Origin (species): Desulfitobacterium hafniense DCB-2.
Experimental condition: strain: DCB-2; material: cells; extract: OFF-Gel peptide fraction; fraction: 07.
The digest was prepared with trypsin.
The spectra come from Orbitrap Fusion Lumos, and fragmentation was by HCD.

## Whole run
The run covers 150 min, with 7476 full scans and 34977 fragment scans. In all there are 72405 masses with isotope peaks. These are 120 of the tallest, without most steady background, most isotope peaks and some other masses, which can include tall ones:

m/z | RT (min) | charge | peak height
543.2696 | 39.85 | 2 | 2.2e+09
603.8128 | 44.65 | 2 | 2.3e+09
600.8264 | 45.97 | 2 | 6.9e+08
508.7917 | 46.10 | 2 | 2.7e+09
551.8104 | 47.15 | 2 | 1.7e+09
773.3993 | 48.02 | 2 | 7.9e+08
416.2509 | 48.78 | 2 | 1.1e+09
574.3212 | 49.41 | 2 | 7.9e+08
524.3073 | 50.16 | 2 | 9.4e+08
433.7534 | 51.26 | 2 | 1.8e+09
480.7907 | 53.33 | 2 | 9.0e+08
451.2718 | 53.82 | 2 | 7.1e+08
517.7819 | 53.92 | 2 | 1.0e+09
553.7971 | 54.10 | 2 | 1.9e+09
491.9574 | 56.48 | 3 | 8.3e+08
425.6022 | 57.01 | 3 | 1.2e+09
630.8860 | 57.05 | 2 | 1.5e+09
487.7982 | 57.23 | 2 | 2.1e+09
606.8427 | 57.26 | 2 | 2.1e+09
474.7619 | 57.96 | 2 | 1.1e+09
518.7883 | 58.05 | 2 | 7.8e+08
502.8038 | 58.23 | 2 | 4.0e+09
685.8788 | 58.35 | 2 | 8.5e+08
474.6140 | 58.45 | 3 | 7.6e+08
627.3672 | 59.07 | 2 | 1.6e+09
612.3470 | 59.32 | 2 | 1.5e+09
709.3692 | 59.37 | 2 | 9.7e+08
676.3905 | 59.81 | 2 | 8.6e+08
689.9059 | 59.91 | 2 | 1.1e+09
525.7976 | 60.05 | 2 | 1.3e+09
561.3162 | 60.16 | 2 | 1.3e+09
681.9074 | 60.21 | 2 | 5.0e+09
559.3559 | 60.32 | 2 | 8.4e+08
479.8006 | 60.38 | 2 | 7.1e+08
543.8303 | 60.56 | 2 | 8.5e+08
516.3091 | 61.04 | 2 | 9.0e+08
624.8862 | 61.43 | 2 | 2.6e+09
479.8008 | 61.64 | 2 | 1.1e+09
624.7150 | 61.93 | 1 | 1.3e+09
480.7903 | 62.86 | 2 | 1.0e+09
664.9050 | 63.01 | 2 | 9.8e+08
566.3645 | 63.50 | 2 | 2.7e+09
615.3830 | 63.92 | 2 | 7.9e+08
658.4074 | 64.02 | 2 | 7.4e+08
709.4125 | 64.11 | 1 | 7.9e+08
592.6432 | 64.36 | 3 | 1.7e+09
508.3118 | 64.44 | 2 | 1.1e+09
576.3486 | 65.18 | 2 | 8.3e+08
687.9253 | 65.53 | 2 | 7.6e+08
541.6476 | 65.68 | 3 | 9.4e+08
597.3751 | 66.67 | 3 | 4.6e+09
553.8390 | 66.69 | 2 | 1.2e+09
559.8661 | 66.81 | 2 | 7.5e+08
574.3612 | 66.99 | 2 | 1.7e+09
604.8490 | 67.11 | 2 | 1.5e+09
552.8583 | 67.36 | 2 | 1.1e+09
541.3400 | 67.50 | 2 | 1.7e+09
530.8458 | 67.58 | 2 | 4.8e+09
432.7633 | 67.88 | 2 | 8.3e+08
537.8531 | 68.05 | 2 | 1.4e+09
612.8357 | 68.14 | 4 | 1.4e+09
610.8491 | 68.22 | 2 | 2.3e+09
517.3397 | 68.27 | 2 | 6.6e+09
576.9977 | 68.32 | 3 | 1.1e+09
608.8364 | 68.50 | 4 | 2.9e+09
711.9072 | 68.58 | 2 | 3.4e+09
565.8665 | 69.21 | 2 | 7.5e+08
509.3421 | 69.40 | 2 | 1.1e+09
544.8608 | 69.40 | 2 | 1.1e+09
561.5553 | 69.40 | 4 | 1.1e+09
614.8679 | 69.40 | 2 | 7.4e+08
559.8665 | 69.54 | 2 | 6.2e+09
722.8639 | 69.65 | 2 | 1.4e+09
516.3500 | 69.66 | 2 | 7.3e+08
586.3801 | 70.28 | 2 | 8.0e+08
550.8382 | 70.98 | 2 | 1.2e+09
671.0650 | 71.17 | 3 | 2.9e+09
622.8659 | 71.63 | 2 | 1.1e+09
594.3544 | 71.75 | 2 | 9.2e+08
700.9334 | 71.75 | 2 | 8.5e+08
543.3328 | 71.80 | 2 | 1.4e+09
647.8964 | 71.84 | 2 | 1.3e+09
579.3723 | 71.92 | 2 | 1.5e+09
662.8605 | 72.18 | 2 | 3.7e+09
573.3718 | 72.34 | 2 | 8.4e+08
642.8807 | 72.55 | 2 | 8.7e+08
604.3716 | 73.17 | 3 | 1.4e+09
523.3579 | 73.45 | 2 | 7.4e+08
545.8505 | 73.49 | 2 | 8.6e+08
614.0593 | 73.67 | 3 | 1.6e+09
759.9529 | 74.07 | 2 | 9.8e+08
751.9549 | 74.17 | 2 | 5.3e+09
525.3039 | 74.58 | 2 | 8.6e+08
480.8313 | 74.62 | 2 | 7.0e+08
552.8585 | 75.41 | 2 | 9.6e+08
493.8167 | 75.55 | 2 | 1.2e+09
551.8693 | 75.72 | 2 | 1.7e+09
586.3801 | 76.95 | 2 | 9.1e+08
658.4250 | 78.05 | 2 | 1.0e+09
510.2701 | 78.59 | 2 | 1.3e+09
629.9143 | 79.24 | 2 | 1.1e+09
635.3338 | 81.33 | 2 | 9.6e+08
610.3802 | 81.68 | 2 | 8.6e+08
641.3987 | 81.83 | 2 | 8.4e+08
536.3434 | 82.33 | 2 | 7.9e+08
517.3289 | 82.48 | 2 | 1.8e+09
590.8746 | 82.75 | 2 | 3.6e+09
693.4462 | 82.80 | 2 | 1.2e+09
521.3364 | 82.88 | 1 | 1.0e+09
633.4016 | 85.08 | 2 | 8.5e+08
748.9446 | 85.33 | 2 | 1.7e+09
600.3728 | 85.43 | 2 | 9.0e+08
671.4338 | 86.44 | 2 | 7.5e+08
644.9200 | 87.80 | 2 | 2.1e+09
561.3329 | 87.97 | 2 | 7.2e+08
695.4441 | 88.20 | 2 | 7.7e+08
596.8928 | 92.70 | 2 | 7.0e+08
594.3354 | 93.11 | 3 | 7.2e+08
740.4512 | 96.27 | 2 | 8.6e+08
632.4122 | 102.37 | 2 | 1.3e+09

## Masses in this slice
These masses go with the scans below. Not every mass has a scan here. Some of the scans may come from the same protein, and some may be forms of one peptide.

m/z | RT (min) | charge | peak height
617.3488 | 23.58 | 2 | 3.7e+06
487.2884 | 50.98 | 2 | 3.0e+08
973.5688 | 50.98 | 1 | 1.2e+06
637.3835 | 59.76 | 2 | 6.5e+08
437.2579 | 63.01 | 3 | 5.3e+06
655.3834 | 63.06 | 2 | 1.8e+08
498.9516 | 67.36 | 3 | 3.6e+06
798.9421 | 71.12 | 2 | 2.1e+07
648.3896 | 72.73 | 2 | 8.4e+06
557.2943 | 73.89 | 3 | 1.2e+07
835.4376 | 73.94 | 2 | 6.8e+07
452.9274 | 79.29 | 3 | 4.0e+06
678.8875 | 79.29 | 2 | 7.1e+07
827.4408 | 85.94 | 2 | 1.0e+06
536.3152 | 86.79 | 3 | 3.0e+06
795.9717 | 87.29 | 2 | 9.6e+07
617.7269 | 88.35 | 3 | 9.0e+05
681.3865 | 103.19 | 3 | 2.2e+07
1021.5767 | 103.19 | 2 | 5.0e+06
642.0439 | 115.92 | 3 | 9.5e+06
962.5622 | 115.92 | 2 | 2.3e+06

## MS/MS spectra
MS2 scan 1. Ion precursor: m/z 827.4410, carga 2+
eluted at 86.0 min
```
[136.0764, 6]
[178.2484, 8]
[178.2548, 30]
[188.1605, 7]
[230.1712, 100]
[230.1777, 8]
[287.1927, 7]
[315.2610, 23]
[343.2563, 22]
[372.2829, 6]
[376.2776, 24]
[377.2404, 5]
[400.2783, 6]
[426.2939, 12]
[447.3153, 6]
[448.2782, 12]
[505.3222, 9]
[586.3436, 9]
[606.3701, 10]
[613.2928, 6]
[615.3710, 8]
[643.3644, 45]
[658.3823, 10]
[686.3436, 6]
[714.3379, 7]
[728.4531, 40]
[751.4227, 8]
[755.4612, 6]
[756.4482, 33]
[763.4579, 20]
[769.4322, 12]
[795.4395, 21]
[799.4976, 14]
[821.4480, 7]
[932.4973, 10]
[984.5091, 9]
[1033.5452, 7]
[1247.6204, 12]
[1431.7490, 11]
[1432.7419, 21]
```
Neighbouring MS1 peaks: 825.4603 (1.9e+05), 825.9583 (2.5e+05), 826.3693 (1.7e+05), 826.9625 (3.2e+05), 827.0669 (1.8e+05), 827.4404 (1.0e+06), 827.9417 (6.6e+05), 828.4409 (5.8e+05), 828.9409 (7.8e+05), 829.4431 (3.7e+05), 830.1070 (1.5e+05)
Proposed peptide: (+229.16)-LMM(+15.99)TYYTEK(+229.16) - 60%; (+229.16)-LM(+15.99)MTYYTEK(+229.16) - 40%
Localization is not certain.
From: Cysteine desulfurase IscS (iscS, B8FQR1)
Peak annotations for the leading candidate:
```
[136.0764, 6] = Y immonium
[178.2484, 8] = unassigned
[178.2548, 30] = unassigned
[188.1605, 7] = unassigned
[230.1712, 100] = intact tag
[230.1777, 8] = unassigned
[287.1927, 7] = unassigned
[315.2610, 23] = a1
[343.2563, 22] = b1
[372.2829, 6] = unassigned
[376.2776, 24] = y1
[377.2404, 5] = unassigned
[400.2783, 6] = unassigned
[426.2939, 12] = unassigned
[447.3153, 6] = unassigned
[448.2782, 12] = unassigned
[505.3222, 9] = y2
[586.3436, 9] = unassigned
[606.3701, 10] = y3
[613.2928, 6] = unassigned
[615.3710, 8] = unassigned
[643.3644, 45] = unassigned
[658.3823, 10] = b4-CH4SO
[686.3436, 6] = unassigned
[714.3379, 7] = unassigned
[728.4531, 40] = unassigned
[751.4227, 8] = y4-H2O
[755.4612, 6] = unassigned
[756.4482, 33] = unassigned
[763.4579, 20] = unassigned
[769.4322, 12] = y4
[795.4395, 21] = precursor-CH4SO 2+
[799.4976, 14] = unassigned
[821.4480, 7] = b5-CH4SO
[932.4973, 10] = y5
[984.5091, 9] = b6-CH4SO
[1033.5452, 7] = y6
[1247.6204, 12] = y8-CH4SO
[1431.7490, 11] = unassigned
[1432.7419, 21] = unassigned
```

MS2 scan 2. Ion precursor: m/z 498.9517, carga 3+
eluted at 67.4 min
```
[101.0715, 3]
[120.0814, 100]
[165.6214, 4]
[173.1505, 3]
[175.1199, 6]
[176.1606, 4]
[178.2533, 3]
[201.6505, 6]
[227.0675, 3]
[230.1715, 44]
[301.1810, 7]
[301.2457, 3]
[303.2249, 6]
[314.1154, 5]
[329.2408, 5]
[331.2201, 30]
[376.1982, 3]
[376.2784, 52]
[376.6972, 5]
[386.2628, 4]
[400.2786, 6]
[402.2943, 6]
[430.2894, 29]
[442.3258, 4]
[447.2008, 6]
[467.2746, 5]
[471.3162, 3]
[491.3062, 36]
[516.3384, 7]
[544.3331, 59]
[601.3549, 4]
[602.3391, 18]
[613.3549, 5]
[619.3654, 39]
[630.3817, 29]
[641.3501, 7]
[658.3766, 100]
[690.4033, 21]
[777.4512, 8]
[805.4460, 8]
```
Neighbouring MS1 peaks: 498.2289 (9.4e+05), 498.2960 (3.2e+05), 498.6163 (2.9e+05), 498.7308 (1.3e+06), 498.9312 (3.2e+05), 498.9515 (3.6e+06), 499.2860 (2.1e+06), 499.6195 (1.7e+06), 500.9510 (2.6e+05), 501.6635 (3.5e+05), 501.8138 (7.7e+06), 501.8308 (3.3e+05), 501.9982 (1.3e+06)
Proposed peptide: (+229.16)-TVNNFAQDK(+229.16) - 99%
From: Peptidoglycan-binding LysM (Dhaf_2273, B8FSU3)
Peak annotations:
```
[101.0715, 3] = Q immonium
[120.0814, 100] = F immonium
[165.6214, 4] = unassigned
[173.1505, 3] = unassigned
[175.1199, 6] = unassigned
[176.1606, 4] = unassigned
[178.2533, 3] = unassigned
[201.6505, 6] = unassigned
[227.0675, 3] = unassigned
[230.1715, 44] = intact tag
[301.1810, 7] = y3-H2O 2+
[301.2457, 3] = unassigned
[303.2249, 6] = a1
[314.1154, 5] = unassigned
[329.2408, 5] = unassigned
[331.2201, 30] = b1
[376.1982, 3] = unassigned
[376.2784, 52] = y1
[376.6972, 5] = unassigned
[386.2628, 4] = unassigned
[400.2786, 6] = unassigned
[402.2943, 6] = a2
[430.2894, 29] = b2
[442.3258, 4] = unassigned
[447.2008, 6] = NNFA internal
[467.2746, 5] = unassigned
[471.3162, 3] = unassigned
[491.3062, 36] = y2
[516.3384, 7] = a3
[544.3331, 59] = b3
[601.3549, 4] = y3-H2O
[602.3391, 18] = y3-NH3
[613.3549, 5] = unassigned
[619.3654, 39] = y3
[630.3817, 29] = a4
[641.3501, 7] = b4-NH3
[658.3766, 100] = b4
[690.4033, 21] = y4
[777.4512, 8] = a5
[805.4460, 8] = b5
```

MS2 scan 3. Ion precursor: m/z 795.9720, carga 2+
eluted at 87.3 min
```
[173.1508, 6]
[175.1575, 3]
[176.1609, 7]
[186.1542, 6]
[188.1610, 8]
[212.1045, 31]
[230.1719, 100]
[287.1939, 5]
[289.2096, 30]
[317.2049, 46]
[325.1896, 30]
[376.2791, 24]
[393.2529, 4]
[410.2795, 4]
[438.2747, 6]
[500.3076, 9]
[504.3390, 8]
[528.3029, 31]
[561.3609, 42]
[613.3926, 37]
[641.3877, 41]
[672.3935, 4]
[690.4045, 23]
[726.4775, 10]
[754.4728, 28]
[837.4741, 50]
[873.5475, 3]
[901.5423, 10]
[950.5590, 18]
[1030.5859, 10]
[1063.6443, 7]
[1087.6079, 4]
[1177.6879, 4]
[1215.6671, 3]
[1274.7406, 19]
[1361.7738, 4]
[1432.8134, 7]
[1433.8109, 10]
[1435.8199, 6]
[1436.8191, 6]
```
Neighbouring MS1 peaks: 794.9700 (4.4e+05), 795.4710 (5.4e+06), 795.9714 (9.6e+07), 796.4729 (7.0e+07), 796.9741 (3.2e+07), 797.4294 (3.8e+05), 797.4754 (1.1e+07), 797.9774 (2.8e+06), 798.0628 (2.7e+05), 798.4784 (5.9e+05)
Proposed peptide: (+229.16)-SPNLIFEGQK(+229.16) - 99%
From: Peptidoglycan-binding LysM (Dhaf_2273, B8FSU3)
Peak annotations:
```
[173.1508, 6] = unassigned
[175.1575, 3] = unassigned
[176.1609, 7] = unassigned
[186.1542, 6] = unassigned
[188.1610, 8] = unassigned
[212.1045, 31] = PN internal
[230.1719, 100] = intact tag
[287.1939, 5] = unassigned
[289.2096, 30] = a1
[317.2049, 46] = b1
[325.1896, 30] = PNL internal
[376.2791, 24] = y1
[393.2529, 4] = unassigned
[410.2795, 4] = unassigned
[438.2747, 6] = PNLI internal
[500.3076, 9] = a3
[504.3390, 8] = y2
[528.3029, 31] = b3
[561.3609, 42] = y3
[613.3926, 37] = a4
[641.3877, 41] = b4
[672.3935, 4] = y4-H2O
[690.4045, 23] = y4
[726.4775, 10] = a5
[754.4728, 28] = b5
[837.4741, 50] = y5
[873.5475, 3] = a6
[901.5423, 10] = b6
[950.5590, 18] = y6
[1030.5859, 10] = b7
[1063.6443, 7] = y7
[1087.6079, 4] = b8
[1177.6879, 4] = y8
[1215.6671, 3] = b9
[1274.7406, 19] = y9
[1361.7738, 4] = unassigned
[1432.8134, 7] = unassigned
[1433.8109, 10] = unassigned
[1435.8199, 6] = unassigned
[1436.8191, 6] = unassigned
```

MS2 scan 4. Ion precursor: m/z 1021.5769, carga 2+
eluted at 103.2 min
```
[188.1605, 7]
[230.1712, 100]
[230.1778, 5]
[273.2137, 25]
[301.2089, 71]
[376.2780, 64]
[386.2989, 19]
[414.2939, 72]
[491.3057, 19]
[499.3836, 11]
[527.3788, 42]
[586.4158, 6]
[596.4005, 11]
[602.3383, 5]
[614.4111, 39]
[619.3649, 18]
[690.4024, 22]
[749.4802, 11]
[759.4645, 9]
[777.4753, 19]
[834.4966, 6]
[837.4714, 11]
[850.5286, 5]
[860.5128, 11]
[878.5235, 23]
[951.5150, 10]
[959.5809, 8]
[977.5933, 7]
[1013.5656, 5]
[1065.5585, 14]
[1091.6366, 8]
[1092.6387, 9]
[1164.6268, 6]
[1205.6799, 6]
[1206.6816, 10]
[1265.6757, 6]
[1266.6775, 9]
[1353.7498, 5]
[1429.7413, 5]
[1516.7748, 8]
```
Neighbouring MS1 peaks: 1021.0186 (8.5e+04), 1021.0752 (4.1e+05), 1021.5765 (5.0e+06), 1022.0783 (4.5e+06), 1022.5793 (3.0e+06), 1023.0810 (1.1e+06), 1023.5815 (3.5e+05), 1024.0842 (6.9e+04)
Compared with scan 2, the neutral mass is about 547.31 Da heavier. Recurring here: that scan's y1, y2, y3 and y4. Moved by the same mass: scan 2's b1 to 878.5235 (b6 here), b2 to 977.5933 (b7 here), b3 to 1091.6366 (b8 here), b4 to 1205.6799 (b9 here).
Proposed peptide: (+229.16)-ALLSYTVNNFAQDK(+229.16) - 99%
From: Peptidoglycan-binding LysM (Dhaf_2273, B8FSU3)
Peak annotations:
```
[188.1605, 7] = unassigned
[230.1712, 100] = intact tag
[230.1778, 5] = unassigned
[273.2137, 25] = a1
[301.2089, 71] = b1
[376.2780, 64] = y1
[386.2989, 19] = a2
[414.2939, 72] = b2
[491.3057, 19] = y2
[499.3836, 11] = a3
[527.3788, 42] = b3
[586.4158, 6] = a4
[596.4005, 11] = b4-H2O
[602.3383, 5] = y3-NH3
[614.4111, 39] = b4
[619.3649, 18] = y3
[690.4024, 22] = y4
[749.4802, 11] = a5
[759.4645, 9] = b5-H2O
[777.4753, 19] = b5
[834.4966, 6] = unassigned
[837.4714, 11] = y5
[850.5286, 5] = a6
[860.5128, 11] = b6-H2O
[878.5235, 23] = b6
[951.5150, 10] = y6
[959.5809, 8] = b7-H2O
[977.5933, 7] = b7
[1013.5656, 5] = unassigned
[1065.5585, 14] = y7
[1091.6366, 8] = b8
[1092.6387, 9] = b8 isotope
[1164.6268, 6] = y8
[1205.6799, 6] = b9
[1206.6816, 10] = unassigned
[1265.6757, 6] = y9
[1266.6775, 9] = y9 isotope
[1353.7498, 5] = unassigned
[1429.7413, 5] = unassigned
[1516.7748, 8] = unassigned
```

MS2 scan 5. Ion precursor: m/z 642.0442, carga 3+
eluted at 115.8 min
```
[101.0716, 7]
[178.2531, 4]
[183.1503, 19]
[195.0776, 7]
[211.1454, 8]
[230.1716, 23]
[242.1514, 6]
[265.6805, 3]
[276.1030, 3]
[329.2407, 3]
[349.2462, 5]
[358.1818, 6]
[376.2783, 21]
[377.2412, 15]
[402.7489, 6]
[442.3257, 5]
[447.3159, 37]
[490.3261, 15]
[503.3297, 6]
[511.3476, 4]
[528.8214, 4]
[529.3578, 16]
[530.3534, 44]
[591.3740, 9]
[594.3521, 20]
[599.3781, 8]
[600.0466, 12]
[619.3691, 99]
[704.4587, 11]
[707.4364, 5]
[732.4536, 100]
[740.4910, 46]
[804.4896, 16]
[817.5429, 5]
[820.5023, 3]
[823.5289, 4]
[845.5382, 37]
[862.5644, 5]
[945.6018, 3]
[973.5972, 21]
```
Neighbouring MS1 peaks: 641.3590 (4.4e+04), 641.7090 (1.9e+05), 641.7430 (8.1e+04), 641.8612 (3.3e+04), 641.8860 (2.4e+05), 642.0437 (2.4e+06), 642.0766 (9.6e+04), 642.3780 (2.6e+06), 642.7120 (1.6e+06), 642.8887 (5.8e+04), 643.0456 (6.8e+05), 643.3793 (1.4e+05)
Proposed peptide: (+229.16)-FLEIIQM(+15.99)PLM(+15.99)AK(+229.16) - 99%
From: Peptidoglycan-binding LysM (Dhaf_2273, B8FSU3)
Peak annotations:
```
[101.0716, 7] = Q immonium
[178.2531, 4] = unassigned
[183.1503, 19] = PL-CO internal
[195.0776, 7] = unassigned
[211.1454, 8] = PL internal
[230.1716, 23] = intact tag
[242.1514, 6] = IQ internal
[265.6805, 3] = unassigned
[276.1030, 3] = QM(+15.99) internal
[329.2407, 3] = unassigned
[349.2462, 5] = a1
[358.1818, 6] = M(+15.99)PL internal
[376.2783, 21] = y1
[377.2412, 15] = b1
[402.7489, 6] = y5 2+
[442.3257, 5] = unassigned
[447.3159, 37] = y2
[490.3261, 15] = b2
[503.3297, 6] = unassigned
[511.3476, 4] = unassigned
[528.8214, 4] = unassigned
[529.3578, 16] = unassigned
[530.3534, 44] = y3-CH4SO
[591.3740, 9] = a3
[594.3521, 20] = y3
[599.3781, 8] = unassigned
[600.0466, 12] = unassigned
[619.3691, 99] = b3
[704.4587, 11] = a4
[707.4364, 5] = y4
[732.4536, 100] = b4
[740.4910, 46] = y5-CH4SO
[804.4896, 16] = y5
[817.5429, 5] = a5
[820.5023, 3] = unassigned
[823.5289, 4] = unassigned
[845.5382, 37] = b5
[862.5644, 5] = unassigned
[945.6018, 3] = a6
[973.5972, 21] = b6
```

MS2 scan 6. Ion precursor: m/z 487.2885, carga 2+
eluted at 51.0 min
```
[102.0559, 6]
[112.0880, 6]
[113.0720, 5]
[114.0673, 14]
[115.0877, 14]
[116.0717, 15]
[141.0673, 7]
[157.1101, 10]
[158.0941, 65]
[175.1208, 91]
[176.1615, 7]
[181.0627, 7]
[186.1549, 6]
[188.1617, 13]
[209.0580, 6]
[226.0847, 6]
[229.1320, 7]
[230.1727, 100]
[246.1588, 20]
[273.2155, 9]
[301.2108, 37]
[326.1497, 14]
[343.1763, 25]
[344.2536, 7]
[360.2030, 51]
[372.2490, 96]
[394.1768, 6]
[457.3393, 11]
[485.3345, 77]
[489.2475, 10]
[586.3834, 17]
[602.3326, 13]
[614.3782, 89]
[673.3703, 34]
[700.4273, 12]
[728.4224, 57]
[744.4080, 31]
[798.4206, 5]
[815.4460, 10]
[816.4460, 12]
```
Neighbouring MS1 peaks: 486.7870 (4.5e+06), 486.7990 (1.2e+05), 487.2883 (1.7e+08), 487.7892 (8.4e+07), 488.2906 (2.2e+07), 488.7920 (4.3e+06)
Proposed peptide: (+229.16)-AALENAR - 99%
From: Cysteine desulfurase IscS (iscS, B8FQR1)
Peak annotations:
```
[102.0559, 6] = E immonium
[112.0880, 6] = R-NH3 immonium
[113.0720, 5] = unassigned
[114.0673, 14] = unassigned
[115.0877, 14] = unassigned
[116.0717, 15] = unassigned
[141.0673, 7] = unassigned
[157.1101, 10] = y1-H2O
[158.0941, 65] = y1-NH3
[175.1208, 91] = y1
[176.1615, 7] = unassigned
[181.0627, 7] = unassigned
[186.1549, 6] = unassigned
[188.1617, 13] = unassigned
[209.0580, 6] = unassigned
[226.0847, 6] = unassigned
[229.1320, 7] = y2-NH3
[230.1727, 100] = intact tag
[246.1588, 20] = y2
[273.2155, 9] = a1
[301.2108, 37] = b1
[326.1497, 14] = unassigned
[343.1763, 25] = y3-NH3
[344.2536, 7] = a2
[360.2030, 51] = y3
[372.2490, 96] = b2
[394.1768, 6] = unassigned
[457.3393, 11] = a3
[485.3345, 77] = b3
[489.2475, 10] = y4
[586.3834, 17] = a4
[602.3326, 13] = y5
[614.3782, 89] = b4
[673.3703, 34] = y6
[700.4273, 12] = a5
[728.4224, 57] = b5
[744.4080, 31] = unassigned
[798.4206, 5] = unassigned
[815.4460, 10] = unassigned
[816.4460, 12] = unassigned
```

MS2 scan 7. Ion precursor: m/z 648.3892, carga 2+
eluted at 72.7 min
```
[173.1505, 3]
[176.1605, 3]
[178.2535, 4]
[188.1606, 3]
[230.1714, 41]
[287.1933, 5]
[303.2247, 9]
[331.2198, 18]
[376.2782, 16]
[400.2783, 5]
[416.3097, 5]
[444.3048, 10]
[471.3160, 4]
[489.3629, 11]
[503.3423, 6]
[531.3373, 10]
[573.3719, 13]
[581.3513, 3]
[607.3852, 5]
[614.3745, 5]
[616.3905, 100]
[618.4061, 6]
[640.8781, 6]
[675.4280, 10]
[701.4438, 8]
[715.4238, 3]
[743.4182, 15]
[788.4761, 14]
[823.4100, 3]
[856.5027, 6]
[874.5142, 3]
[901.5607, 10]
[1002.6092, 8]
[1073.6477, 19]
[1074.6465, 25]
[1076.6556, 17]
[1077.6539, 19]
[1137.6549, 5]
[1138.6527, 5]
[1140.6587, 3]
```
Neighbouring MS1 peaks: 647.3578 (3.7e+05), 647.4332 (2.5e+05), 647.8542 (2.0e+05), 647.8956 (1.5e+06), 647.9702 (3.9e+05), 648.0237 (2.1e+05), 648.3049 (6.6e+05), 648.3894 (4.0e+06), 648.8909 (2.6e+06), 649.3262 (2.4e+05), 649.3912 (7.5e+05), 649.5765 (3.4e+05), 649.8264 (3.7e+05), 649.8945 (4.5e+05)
Proposed peptide: (+229.16)-TLSM(+15.99)ELK(+229.16) - 99%
From: Peptidoglycan-binding LysM (Dhaf_2273, B8FSU3)
Peak annotations:
```
[173.1505, 3] = unassigned
[176.1605, 3] = unassigned
[178.2535, 4] = unassigned
[188.1606, 3] = unassigned
[230.1714, 41] = intact tag
[287.1933, 5] = unassigned
[303.2247, 9] = a1
[331.2198, 18] = b1
[376.2782, 16] = y1
[400.2783, 5] = unassigned
[416.3097, 5] = a2
[444.3048, 10] = b2
[471.3160, 4] = unassigned
[489.3629, 11] = y2
[503.3423, 6] = a3
[531.3373, 10] = b3
[573.3719, 13] = unassigned
[581.3513, 3] = unassigned
[607.3852, 5] = unassigned
[614.3745, 5] = b4-CH4SO
[616.3905, 100] = precursor-CH4SO 2+
[618.4061, 6] = y3
[640.8781, 6] = unassigned
[675.4280, 10] = unassigned
[701.4438, 8] = y4-CH4SO
[715.4238, 3] = unassigned
[743.4182, 15] = b5-CH4SO
[788.4761, 14] = y5-CH4SO
[823.4100, 3] = unassigned
[856.5027, 6] = b6-CH4SO
[874.5142, 3] = unassigned
[901.5607, 10] = y6-CH4SO
[1002.6092, 8] = unassigned
[1073.6477, 19] = unassigned
[1074.6465, 25] = unassigned
[1076.6556, 17] = unassigned
[1077.6539, 19] = unassigned
[1137.6549, 5] = unassigned
[1138.6527, 5] = unassigned
[1140.6587, 3] = unassigned
```

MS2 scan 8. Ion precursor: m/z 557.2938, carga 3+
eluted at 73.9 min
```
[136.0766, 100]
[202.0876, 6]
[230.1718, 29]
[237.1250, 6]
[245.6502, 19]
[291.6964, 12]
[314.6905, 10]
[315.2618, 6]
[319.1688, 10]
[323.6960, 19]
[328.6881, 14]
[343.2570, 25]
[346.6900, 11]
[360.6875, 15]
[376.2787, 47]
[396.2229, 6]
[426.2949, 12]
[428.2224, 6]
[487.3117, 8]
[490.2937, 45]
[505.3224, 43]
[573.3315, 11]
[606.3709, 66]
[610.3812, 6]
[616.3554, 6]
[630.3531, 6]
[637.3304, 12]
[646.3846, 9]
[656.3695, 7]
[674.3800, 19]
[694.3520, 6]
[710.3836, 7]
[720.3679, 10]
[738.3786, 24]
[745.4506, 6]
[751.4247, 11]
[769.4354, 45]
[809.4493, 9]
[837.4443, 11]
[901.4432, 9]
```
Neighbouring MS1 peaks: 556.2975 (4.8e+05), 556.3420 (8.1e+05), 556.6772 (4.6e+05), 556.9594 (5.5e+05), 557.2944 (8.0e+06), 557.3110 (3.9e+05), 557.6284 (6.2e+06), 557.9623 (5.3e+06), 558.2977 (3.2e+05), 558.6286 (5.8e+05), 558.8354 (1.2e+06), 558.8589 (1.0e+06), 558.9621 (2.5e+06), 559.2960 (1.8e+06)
Proposed peptide: (+229.16)-LM(+15.99)M(+15.99)TYYTEK(+229.16) - 99%
From: Cysteine desulfurase IscS (iscS, B8FQR1)
Peak annotations:
```
[136.0766, 100] = Y immonium
[202.0876, 6] = unassigned
[230.1718, 29] = intact tag
[237.1250, 6] = unassigned
[245.6502, 19] = unassigned
[291.6964, 12] = unassigned
[314.6905, 10] = unassigned
[315.2618, 6] = a1
[319.1688, 10] = unassigned
[323.6960, 19] = unassigned
[328.6881, 14] = unassigned
[343.2570, 25] = b1
[346.6900, 11] = unassigned
[360.6875, 15] = unassigned
[376.2787, 47] = y1
[396.2229, 6] = unassigned
[426.2949, 12] = b2-CH4SO
[428.2224, 6] = unassigned
[487.3117, 8] = y2-H2O
[490.2937, 45] = b2
[505.3224, 43] = y2
[573.3315, 11] = b3-CH4SO
[606.3709, 66] = y3
[610.3812, 6] = unassigned
[616.3554, 6] = unassigned
[630.3531, 6] = unassigned
[637.3304, 12] = b3
[646.3846, 9] = unassigned
[656.3695, 7] = unassigned
[674.3800, 19] = b4-CH4SO
[694.3520, 6] = unassigned
[710.3836, 7] = a4
[720.3679, 10] = b4-H2O
[738.3786, 24] = b4
[745.4506, 6] = unassigned
[751.4247, 11] = y4-H2O
[769.4354, 45] = y4
[809.4493, 9] = unassigned
[837.4443, 11] = b5-CH4SO
[901.4432, 9] = b5
```

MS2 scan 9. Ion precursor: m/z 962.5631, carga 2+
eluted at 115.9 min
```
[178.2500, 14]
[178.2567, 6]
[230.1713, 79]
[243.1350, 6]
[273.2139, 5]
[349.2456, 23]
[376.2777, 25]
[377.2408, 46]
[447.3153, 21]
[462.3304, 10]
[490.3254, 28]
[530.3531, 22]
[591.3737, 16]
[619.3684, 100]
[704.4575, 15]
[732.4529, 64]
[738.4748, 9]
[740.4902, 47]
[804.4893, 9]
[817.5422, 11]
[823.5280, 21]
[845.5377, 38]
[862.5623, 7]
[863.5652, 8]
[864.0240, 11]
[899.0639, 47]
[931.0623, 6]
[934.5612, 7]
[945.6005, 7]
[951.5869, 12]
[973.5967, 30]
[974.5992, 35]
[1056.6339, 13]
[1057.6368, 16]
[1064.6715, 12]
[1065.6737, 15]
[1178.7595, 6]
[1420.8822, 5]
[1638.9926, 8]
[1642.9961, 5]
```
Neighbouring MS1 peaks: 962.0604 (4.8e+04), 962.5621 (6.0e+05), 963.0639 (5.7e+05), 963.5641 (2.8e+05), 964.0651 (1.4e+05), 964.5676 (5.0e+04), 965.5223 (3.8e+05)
Same neutral mass as scan 5, in a different charge state and at about the same time. The peaks in common include that scan's b2, b3, b4, b5, b6, y1, y2 and y5.
Proposed peptide: (+229.16)-FLEIIQM(+15.99)PLM(+15.99)AK(+229.16) - 99%
From: Peptidoglycan-binding LysM (Dhaf_2273, B8FSU3)
Peak annotations:
```
[178.2500, 14] = unassigned
[178.2567, 6] = unassigned
[230.1713, 79] = intact tag
[243.1350, 6] = LE internal
[273.2139, 5] = unassigned
[349.2456, 23] = a1
[376.2777, 25] = y1
[377.2408, 46] = b1
[447.3153, 21] = y2
[462.3304, 10] = a2
[490.3254, 28] = b2
[530.3531, 22] = y3-CH4SO
[591.3737, 16] = a3
[619.3684, 100] = b3
[704.4575, 15] = a4
[732.4529, 64] = b4
[738.4748, 9] = unassigned
[740.4902, 47] = y5-CH4SO
[804.4893, 9] = y5
[817.5422, 11] = a5
[823.5280, 21] = unassigned
[845.5377, 38] = b5
[862.5623, 7] = unassigned
[863.5652, 8] = unassigned
[864.0240, 11] = unassigned
[899.0639, 47] = unassigned
[931.0623, 6] = unassigned
[934.5612, 7] = unassigned
[945.6005, 7] = a6
[951.5869, 12] = unassigned
[973.5967, 30] = b6
[974.5992, 35] = b6 isotope
[1056.6339, 13] = b7-CH4SO
[1057.6368, 16] = b7-CH4SO isotope
[1064.6715, 12] = unassigned
[1065.6737, 15] = unassigned
[1178.7595, 6] = unassigned
[1420.8822, 5] = unassigned
[1638.9926, 8] = unassigned
[1642.9961, 5] = unassigned
```

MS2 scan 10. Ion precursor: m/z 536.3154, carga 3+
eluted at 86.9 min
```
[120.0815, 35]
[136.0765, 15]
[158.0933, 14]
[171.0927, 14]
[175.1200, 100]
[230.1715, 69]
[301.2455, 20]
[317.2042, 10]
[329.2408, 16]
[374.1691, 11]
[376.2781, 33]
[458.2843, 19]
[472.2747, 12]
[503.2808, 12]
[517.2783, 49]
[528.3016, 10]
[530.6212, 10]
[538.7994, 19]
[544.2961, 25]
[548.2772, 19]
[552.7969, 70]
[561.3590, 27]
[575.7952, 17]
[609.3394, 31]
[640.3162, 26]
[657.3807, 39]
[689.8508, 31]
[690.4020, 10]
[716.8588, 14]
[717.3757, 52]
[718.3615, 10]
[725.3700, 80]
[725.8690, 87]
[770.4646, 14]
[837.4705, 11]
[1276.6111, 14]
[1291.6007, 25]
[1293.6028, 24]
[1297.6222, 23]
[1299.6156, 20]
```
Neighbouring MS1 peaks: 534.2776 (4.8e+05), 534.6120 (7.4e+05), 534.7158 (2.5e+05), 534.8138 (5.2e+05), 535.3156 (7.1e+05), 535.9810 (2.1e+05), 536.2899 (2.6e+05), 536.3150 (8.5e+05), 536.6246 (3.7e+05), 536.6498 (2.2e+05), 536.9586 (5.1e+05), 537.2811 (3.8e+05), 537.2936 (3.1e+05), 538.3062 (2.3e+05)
Relative to scan 3, the neutral mass is about 15.99 Da heavier. Recurring here: that scan's b1, y1, y3, y4 and y5. Shifted by that mass: scan 3's b3 to 544.2961, b4 to 657.3807, b5 to 770.4646.
Proposed peptide: (+229.16)-SP(+15.99)NLIFEGQK(+229.16) - 70%
From: Peptidoglycan-binding LysM (Dhaf_2273, B8FSU3), if the peptide is right
Peak annotations:
```
[120.0815, 35] = F immonium
[136.0765, 15] = unassigned
[158.0933, 14] = unassigned
[171.0927, 14] = unassigned
[175.1200, 100] = unassigned
[230.1715, 69] = intact tag
[301.2455, 20] = unassigned
[317.2042, 10] = b1
[329.2408, 16] = unassigned
[374.1691, 11] = unassigned
[376.2781, 33] = y1
[458.2843, 19] = unassigned
[472.2747, 12] = unassigned
[503.2808, 12] = unassigned
[517.2783, 49] = unassigned
[528.3016, 10] = unassigned
[530.6212, 10] = unassigned
[538.7994, 19] = unassigned
[544.2961, 25] = b3
[548.2772, 19] = unassigned
[552.7969, 70] = unassigned
[561.3590, 27] = y3
[575.7952, 17] = unassigned
[609.3394, 31] = unassigned
[640.3162, 26] = unassigned
[657.3807, 39] = b4
[689.8508, 31] = unassigned
[690.4020, 10] = y4
[716.8588, 14] = unassigned
[717.3757, 52] = unassigned
[718.3615, 10] = unassigned
[725.3700, 80] = unassigned
[725.8690, 87] = unassigned
[770.4646, 14] = b5
[837.4705, 11] = y5
[1276.6111, 14] = unassigned
[1291.6007, 25] = unassigned
[1293.6028, 24] = unassigned
[1297.6222, 23] = unassigned
[1299.6156, 20] = unassigned
```

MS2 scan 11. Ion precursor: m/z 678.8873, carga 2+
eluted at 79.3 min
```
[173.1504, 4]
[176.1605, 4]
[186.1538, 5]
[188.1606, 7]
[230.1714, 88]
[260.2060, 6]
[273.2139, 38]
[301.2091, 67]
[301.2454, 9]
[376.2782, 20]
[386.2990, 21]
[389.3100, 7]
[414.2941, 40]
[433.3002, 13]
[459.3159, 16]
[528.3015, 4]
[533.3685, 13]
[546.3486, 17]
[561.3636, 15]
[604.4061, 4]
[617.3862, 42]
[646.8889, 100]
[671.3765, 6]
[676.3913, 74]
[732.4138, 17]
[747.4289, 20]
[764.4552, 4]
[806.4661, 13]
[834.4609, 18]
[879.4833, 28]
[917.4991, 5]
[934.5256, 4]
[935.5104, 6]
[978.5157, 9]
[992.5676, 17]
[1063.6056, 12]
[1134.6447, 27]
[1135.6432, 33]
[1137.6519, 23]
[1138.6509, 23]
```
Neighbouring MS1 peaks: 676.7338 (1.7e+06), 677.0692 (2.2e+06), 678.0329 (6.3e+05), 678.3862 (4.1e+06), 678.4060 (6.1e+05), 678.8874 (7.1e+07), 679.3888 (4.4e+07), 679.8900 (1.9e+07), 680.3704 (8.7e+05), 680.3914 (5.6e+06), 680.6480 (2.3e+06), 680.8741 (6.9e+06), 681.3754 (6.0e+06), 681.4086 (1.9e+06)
Proposed peptide: (+229.16)-AIFDASM(+15.99)K(+229.16) - 99%
From: Peptidoglycan-binding LysM (Dhaf_2273, B8FSU3)
Peak annotations:
```
[173.1504, 4] = unassigned
[176.1605, 4] = unassigned
[186.1538, 5] = unassigned
[188.1606, 7] = unassigned
[230.1714, 88] = intact tag
[260.2060, 6] = unassigned
[273.2139, 38] = a1
[301.2091, 67] = b1
[301.2454, 9] = unassigned
[376.2782, 20] = y1
[386.2990, 21] = a2
[389.3100, 7] = unassigned
[414.2941, 40] = b2
[433.3002, 13] = unassigned
[459.3159, 16] = y2-CH4SO
[528.3015, 4] = unassigned
[533.3685, 13] = a3
[546.3486, 17] = y3-CH4SO
[561.3636, 15] = b3
[604.4061, 4] = unassigned
[617.3862, 42] = y4-CH4SO
[646.8889, 100] = precursor-CH4SO 2+
[671.3765, 6] = unassigned
[676.3913, 74] = b4
[732.4138, 17] = y5-CH4SO
[747.4289, 20] = b5
[764.4552, 4] = unassigned
[806.4661, 13] = a6
[834.4609, 18] = b6
[879.4833, 28] = y6-CH4SO
[917.4991, 5] = b7-CH4SO
[934.5256, 4] = unassigned
[935.5104, 6] = unassigned
[978.5157, 9] = unassigned
[992.5676, 17] = y7-CH4SO
[1063.6056, 12] = unassigned
[1134.6447, 27] = unassigned
[1135.6432, 33] = unassigned
[1137.6519, 23] = unassigned
[1138.6509, 23] = unassigned
```

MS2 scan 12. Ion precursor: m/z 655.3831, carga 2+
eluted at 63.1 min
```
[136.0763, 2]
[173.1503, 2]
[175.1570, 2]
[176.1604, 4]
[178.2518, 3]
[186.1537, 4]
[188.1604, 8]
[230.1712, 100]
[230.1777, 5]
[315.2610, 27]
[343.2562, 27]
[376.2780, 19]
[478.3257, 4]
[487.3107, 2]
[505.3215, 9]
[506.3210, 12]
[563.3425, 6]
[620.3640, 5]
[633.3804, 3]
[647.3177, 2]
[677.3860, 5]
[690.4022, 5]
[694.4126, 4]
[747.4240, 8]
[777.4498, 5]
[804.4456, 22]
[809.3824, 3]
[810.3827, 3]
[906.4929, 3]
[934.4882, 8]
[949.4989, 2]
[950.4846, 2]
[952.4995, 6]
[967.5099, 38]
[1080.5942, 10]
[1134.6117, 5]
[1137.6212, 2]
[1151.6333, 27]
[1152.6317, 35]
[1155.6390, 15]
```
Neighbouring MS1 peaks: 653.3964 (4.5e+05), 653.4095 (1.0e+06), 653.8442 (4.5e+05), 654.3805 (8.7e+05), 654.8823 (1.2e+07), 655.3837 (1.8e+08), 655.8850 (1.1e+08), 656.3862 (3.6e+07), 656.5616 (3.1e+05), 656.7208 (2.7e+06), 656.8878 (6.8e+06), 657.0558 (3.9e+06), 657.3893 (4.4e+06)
Proposed peptide: (+229.16)-IYGGGQEK(+229.16) - 99%
From: Cysteine desulfurase IscS (iscS, B8FQR1)
Peak annotations:
```
[136.0763, 2] = Y immonium
[173.1503, 2] = unassigned
[175.1570, 2] = unassigned
[176.1604, 4] = unassigned
[178.2518, 3] = unassigned
[186.1537, 4] = unassigned
[188.1604, 8] = unassigned
[230.1712, 100] = intact tag
[230.1777, 5] = unassigned
[315.2610, 27] = a1
[343.2562, 27] = b1
[376.2780, 19] = y1
[478.3257, 4] = a2
[487.3107, 2] = y2-H2O
[505.3215, 9] = y2
[506.3210, 12] = b2
[563.3425, 6] = b3
[620.3640, 5] = b4
[633.3804, 3] = y3
[647.3177, 2] = unassigned
[677.3860, 5] = b5
[690.4022, 5] = y4
[694.4126, 4] = unassigned
[747.4240, 8] = y5
[777.4498, 5] = unassigned
[804.4456, 22] = y6
[809.3824, 3] = unassigned
[810.3827, 3] = unassigned
[906.4929, 3] = a7
[934.4882, 8] = b7
[949.4989, 2] = y7-H2O
[950.4846, 2] = y7-NH3
[952.4995, 6] = unassigned
[967.5099, 38] = y7
[1080.5942, 10] = unassigned
[1134.6117, 5] = unassigned
[1137.6212, 2] = unassigned
[1151.6333, 27] = unassigned
[1152.6317, 35] = unassigned
[1155.6390, 15] = unassigned
```

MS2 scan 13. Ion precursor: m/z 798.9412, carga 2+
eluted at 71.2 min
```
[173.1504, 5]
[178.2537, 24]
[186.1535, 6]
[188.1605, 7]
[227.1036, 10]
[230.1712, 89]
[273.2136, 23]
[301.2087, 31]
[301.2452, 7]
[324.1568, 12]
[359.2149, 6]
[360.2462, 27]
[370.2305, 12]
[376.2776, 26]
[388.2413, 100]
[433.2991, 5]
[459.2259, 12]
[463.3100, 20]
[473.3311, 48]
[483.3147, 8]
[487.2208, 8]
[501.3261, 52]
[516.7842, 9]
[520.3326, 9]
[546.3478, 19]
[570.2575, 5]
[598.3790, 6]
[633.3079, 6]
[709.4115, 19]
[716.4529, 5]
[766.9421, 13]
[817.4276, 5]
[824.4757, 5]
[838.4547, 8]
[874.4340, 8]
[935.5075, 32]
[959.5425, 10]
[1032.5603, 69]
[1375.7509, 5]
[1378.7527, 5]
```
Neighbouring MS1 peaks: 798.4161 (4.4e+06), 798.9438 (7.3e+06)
Proposed peptide: (+229.16)-ASLPPEYM(+15.99)SK(+229.16) - 99%
From: Peptidoglycan-binding LysM (Dhaf_2273, B8FSU3)
Peak annotations:
```
[173.1504, 5] = unassigned
[178.2537, 24] = unassigned
[186.1535, 6] = unassigned
[188.1605, 7] = unassigned
[227.1036, 10] = PE internal
[230.1712, 89] = intact tag
[273.2136, 23] = a1
[301.2087, 31] = b1
[301.2452, 7] = unassigned
[324.1568, 12] = PPE internal
[359.2149, 6] = unassigned
[360.2462, 27] = a2
[370.2305, 12] = b2-H2O
[376.2776, 26] = y1
[388.2413, 100] = b2
[433.2991, 5] = unassigned
[459.2259, 12] = unassigned
[463.3100, 20] = y2
[473.3311, 48] = a3
[483.3147, 8] = b3-H2O
[487.2208, 8] = PPEY internal
[501.3261, 52] = b3
[516.7842, 9] = unassigned
[520.3326, 9] = unassigned
[546.3478, 19] = y3-CH4SO
[570.2575, 5] = unassigned
[598.3790, 6] = b4
[633.3079, 6] = unassigned
[709.4115, 19] = y4-CH4SO
[716.4529, 5] = unassigned
[766.9421, 13] = precursor-CH4SO 2+
[817.4276, 5] = unassigned
[824.4757, 5] = b6
[838.4547, 8] = y5-CH4SO
[874.4340, 8] = unassigned
[935.5075, 32] = y6-CH4SO
[959.5425, 10] = unassigned
[1032.5603, 69] = y7-CH4SO
[1375.7509, 5] = unassigned
[1378.7527, 5] = unassigned
```

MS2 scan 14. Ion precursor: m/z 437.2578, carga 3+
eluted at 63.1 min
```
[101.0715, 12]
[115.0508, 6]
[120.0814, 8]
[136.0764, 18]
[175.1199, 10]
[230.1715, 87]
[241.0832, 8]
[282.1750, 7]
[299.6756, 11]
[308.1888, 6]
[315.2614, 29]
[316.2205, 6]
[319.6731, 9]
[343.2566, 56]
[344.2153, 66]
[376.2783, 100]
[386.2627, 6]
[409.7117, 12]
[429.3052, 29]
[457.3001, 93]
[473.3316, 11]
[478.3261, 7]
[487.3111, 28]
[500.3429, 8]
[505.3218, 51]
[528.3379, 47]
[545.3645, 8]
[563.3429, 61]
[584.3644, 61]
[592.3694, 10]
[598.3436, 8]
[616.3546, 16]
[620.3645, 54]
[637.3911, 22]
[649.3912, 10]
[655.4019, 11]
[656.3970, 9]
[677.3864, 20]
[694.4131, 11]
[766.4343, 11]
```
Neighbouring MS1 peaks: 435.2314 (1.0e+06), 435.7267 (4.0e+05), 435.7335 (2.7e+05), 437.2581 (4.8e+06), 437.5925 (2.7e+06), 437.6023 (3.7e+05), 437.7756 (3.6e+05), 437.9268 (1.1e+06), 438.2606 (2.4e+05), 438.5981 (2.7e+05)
Same neutral mass as scan 12, at another charge and at about the same time. Recurring here: that scan's b1, b3, b4, b5, y1 and y2.
Proposed peptide: (+229.16)-IYGGGQEK(+229.16) - 99%
From: Cysteine desulfurase IscS (iscS, B8FQR1)
Peak annotations:
```
[101.0715, 12] = Q immonium
[115.0508, 6] = GG internal
[120.0814, 8] = unassigned
[136.0764, 18] = Y immonium
[175.1199, 10] = unassigned
[230.1715, 87] = intact tag
[241.0832, 8] = unassigned
[282.1750, 7] = unassigned
[299.6756, 11] = unassigned
[308.1888, 6] = y3-H2O 2+
[315.2614, 29] = a1
[316.2205, 6] = unassigned
[319.6731, 9] = unassigned
[343.2566, 56] = b1
[344.2153, 66] = unassigned
[376.2783, 100] = y1
[386.2627, 6] = unassigned
[409.7117, 12] = unassigned
[429.3052, 29] = unassigned
[457.3001, 93] = unassigned
[473.3316, 11] = unassigned
[478.3261, 7] = a2
[487.3111, 28] = y2-H2O
[500.3429, 8] = unassigned
[505.3218, 51] = y2
[528.3379, 47] = unassigned
[545.3645, 8] = unassigned
[563.3429, 61] = b3
[584.3644, 61] = unassigned
[592.3694, 10] = a4
[598.3436, 8] = unassigned
[616.3546, 16] = y3-NH3
[620.3645, 54] = b4
[637.3911, 22] = unassigned
[649.3912, 10] = a5
[655.4019, 11] = unassigned
[656.3970, 9] = unassigned
[677.3864, 20] = b5
[694.4131, 11] = unassigned
[766.4343, 11] = unassigned
```

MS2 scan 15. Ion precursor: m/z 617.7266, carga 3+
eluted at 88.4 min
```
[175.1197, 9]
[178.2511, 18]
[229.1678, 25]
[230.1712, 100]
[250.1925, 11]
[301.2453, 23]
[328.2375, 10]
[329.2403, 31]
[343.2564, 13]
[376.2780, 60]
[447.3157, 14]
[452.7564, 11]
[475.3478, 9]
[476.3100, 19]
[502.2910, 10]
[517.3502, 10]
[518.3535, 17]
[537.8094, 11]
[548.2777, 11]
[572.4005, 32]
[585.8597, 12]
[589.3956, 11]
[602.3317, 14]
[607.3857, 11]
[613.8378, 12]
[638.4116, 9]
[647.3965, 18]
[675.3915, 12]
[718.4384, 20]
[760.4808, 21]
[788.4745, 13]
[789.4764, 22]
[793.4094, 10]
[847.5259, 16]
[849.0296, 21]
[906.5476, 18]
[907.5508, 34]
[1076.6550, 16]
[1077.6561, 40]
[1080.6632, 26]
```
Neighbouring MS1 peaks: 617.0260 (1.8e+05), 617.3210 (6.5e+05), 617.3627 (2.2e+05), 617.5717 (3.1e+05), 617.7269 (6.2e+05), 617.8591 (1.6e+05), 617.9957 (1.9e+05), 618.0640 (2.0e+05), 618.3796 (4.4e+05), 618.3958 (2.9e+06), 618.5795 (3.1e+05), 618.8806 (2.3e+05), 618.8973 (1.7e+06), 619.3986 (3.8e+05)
Proposed peptide: (+229.16)-GIVEK(+229.16)IDYVK(+229.16) - 45%
From: Cysteine desulfurase IscS (iscS, B8FQR1), if the peptide is right
Peak annotations:
```
[175.1197, 9] = unassigned
[178.2511, 18] = unassigned
[229.1678, 25] = unassigned
[230.1712, 100] = intact tag
[250.1925, 11] = unassigned
[301.2453, 23] = unassigned
[328.2375, 10] = unassigned
[329.2403, 31] = unassigned
[343.2564, 13] = unassigned
[376.2780, 60] = y1
[447.3157, 14] = unassigned
[452.7564, 11] = unassigned
[475.3478, 9] = y2
[476.3100, 19] = unassigned
[502.2910, 10] = unassigned
[517.3502, 10] = unassigned
[518.3535, 17] = unassigned
[537.8094, 11] = unassigned
[548.2777, 11] = unassigned
[572.4005, 32] = unassigned
[585.8597, 12] = unassigned
[589.3956, 11] = unassigned
[602.3317, 14] = unassigned
[607.3857, 11] = b7 2+
[613.8378, 12] = unassigned
[638.4116, 9] = y3
[647.3965, 18] = unassigned
[675.3915, 12] = unassigned
[718.4384, 20] = unassigned
[760.4808, 21] = unassigned
[788.4745, 13] = unassigned
[789.4764, 22] = unassigned
[793.4094, 10] = unassigned
[847.5259, 16] = unassigned
[849.0296, 21] = unassigned
[906.5476, 18] = unassigned
[907.5508, 34] = unassigned
[1076.6550, 16] = unassigned
[1077.6561, 40] = unassigned
[1080.6632, 26] = unassigned
```
Another precursor seems to contribute: (+229.16)-VFLEAAK(+229.16)/2 at m/z 618.40, with y2 447.3157, b2 476.3100, y3 518.3535, b3 589.3956, y4 647.3965, b4 718.4384, y5 760.4808, b5 789.4764, y6 907.5508

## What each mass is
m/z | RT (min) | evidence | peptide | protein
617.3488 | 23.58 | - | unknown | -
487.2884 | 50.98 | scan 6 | (+229.16)-AALENAR | iscS
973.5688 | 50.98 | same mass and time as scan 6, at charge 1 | (+229.16)-AALENAR | iscS
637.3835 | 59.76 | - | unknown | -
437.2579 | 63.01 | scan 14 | (+229.16)-IYGGGQEK(+229.16) | iscS
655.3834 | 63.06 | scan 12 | (+229.16)-IYGGGQEK(+229.16) | iscS
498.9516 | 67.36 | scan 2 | (+229.16)-TVNNFAQDK(+229.16) | Peptidoglycan-binding LysM (B8FSU3)
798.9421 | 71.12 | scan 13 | (+229.16)-ASLPPEYM(+15.99)SK(+229.16) | Peptidoglycan-binding LysM (B8FSU3)
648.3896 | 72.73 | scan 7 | (+229.16)-TLSM(+15.99)ELK(+229.16) | Peptidoglycan-binding LysM (B8FSU3)
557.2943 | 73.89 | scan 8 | (+229.16)-LM(+15.99)M(+15.99)TYYTEK(+229.16) | iscS
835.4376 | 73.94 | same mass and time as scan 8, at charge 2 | (+229.16)-LM(+15.99)M(+15.99)TYYTEK(+229.16) | iscS
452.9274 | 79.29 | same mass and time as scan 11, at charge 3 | (+229.16)-AIFDASM(+15.99)K(+229.16) | Peptidoglycan-binding LysM (B8FSU3)
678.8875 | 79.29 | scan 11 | (+229.16)-AIFDASM(+15.99)K(+229.16) | Peptidoglycan-binding LysM (B8FSU3)
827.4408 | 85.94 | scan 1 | (+229.16)-LMM(+15.99)TYYTEK(+229.16) (site uncertain) | iscS
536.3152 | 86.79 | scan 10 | (+229.16)-SP(+15.99)NLIFEGQK(+229.16) (uncertain) | Peptidoglycan-binding LysM (B8FSU3), if the peptide is right
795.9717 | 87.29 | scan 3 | (+229.16)-SPNLIFEGQK(+229.16) | Peptidoglycan-binding LysM (B8FSU3)
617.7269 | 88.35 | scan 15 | (+229.16)-GIVEK(+229.16)IDYVK(+229.16) (only a guess) | iscS, if the peptide is right
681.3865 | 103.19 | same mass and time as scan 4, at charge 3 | (+229.16)-ALLSYTVNNFAQDK(+229.16) | Peptidoglycan-binding LysM (B8FSU3)
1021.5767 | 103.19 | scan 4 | (+229.16)-ALLSYTVNNFAQDK(+229.16) | Peptidoglycan-binding LysM (B8FSU3)
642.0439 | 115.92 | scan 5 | (+229.16)-FLEIIQM(+15.99)PLM(+15.99)AK(+229.16) | Peptidoglycan-binding LysM (B8FSU3)
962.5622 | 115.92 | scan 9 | (+229.16)-FLEIIQM(+15.99)PLM(+15.99)AK(+229.16) | Peptidoglycan-binding LysM (B8FSU3)

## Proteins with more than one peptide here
- Scans 1, 6, 8, 12 and 14: 3 peptides of Cysteine desulfurase IscS (iscS, B8FQR1). These scans cover residues 21-29, 45-51 and 224-231 of its 400 residues. Scan 15 may belong here too.
- Scans 2, 3, 4, 5, 7, 9, 11 and 13: 7 peptides of Peptidoglycan-binding LysM (Dhaf_2273, B8FSU3). These scans cover residues 29-36, 48-54, 125-146, 221-234 and 532-541 of its 546 residues. Scan 10 may belong here too.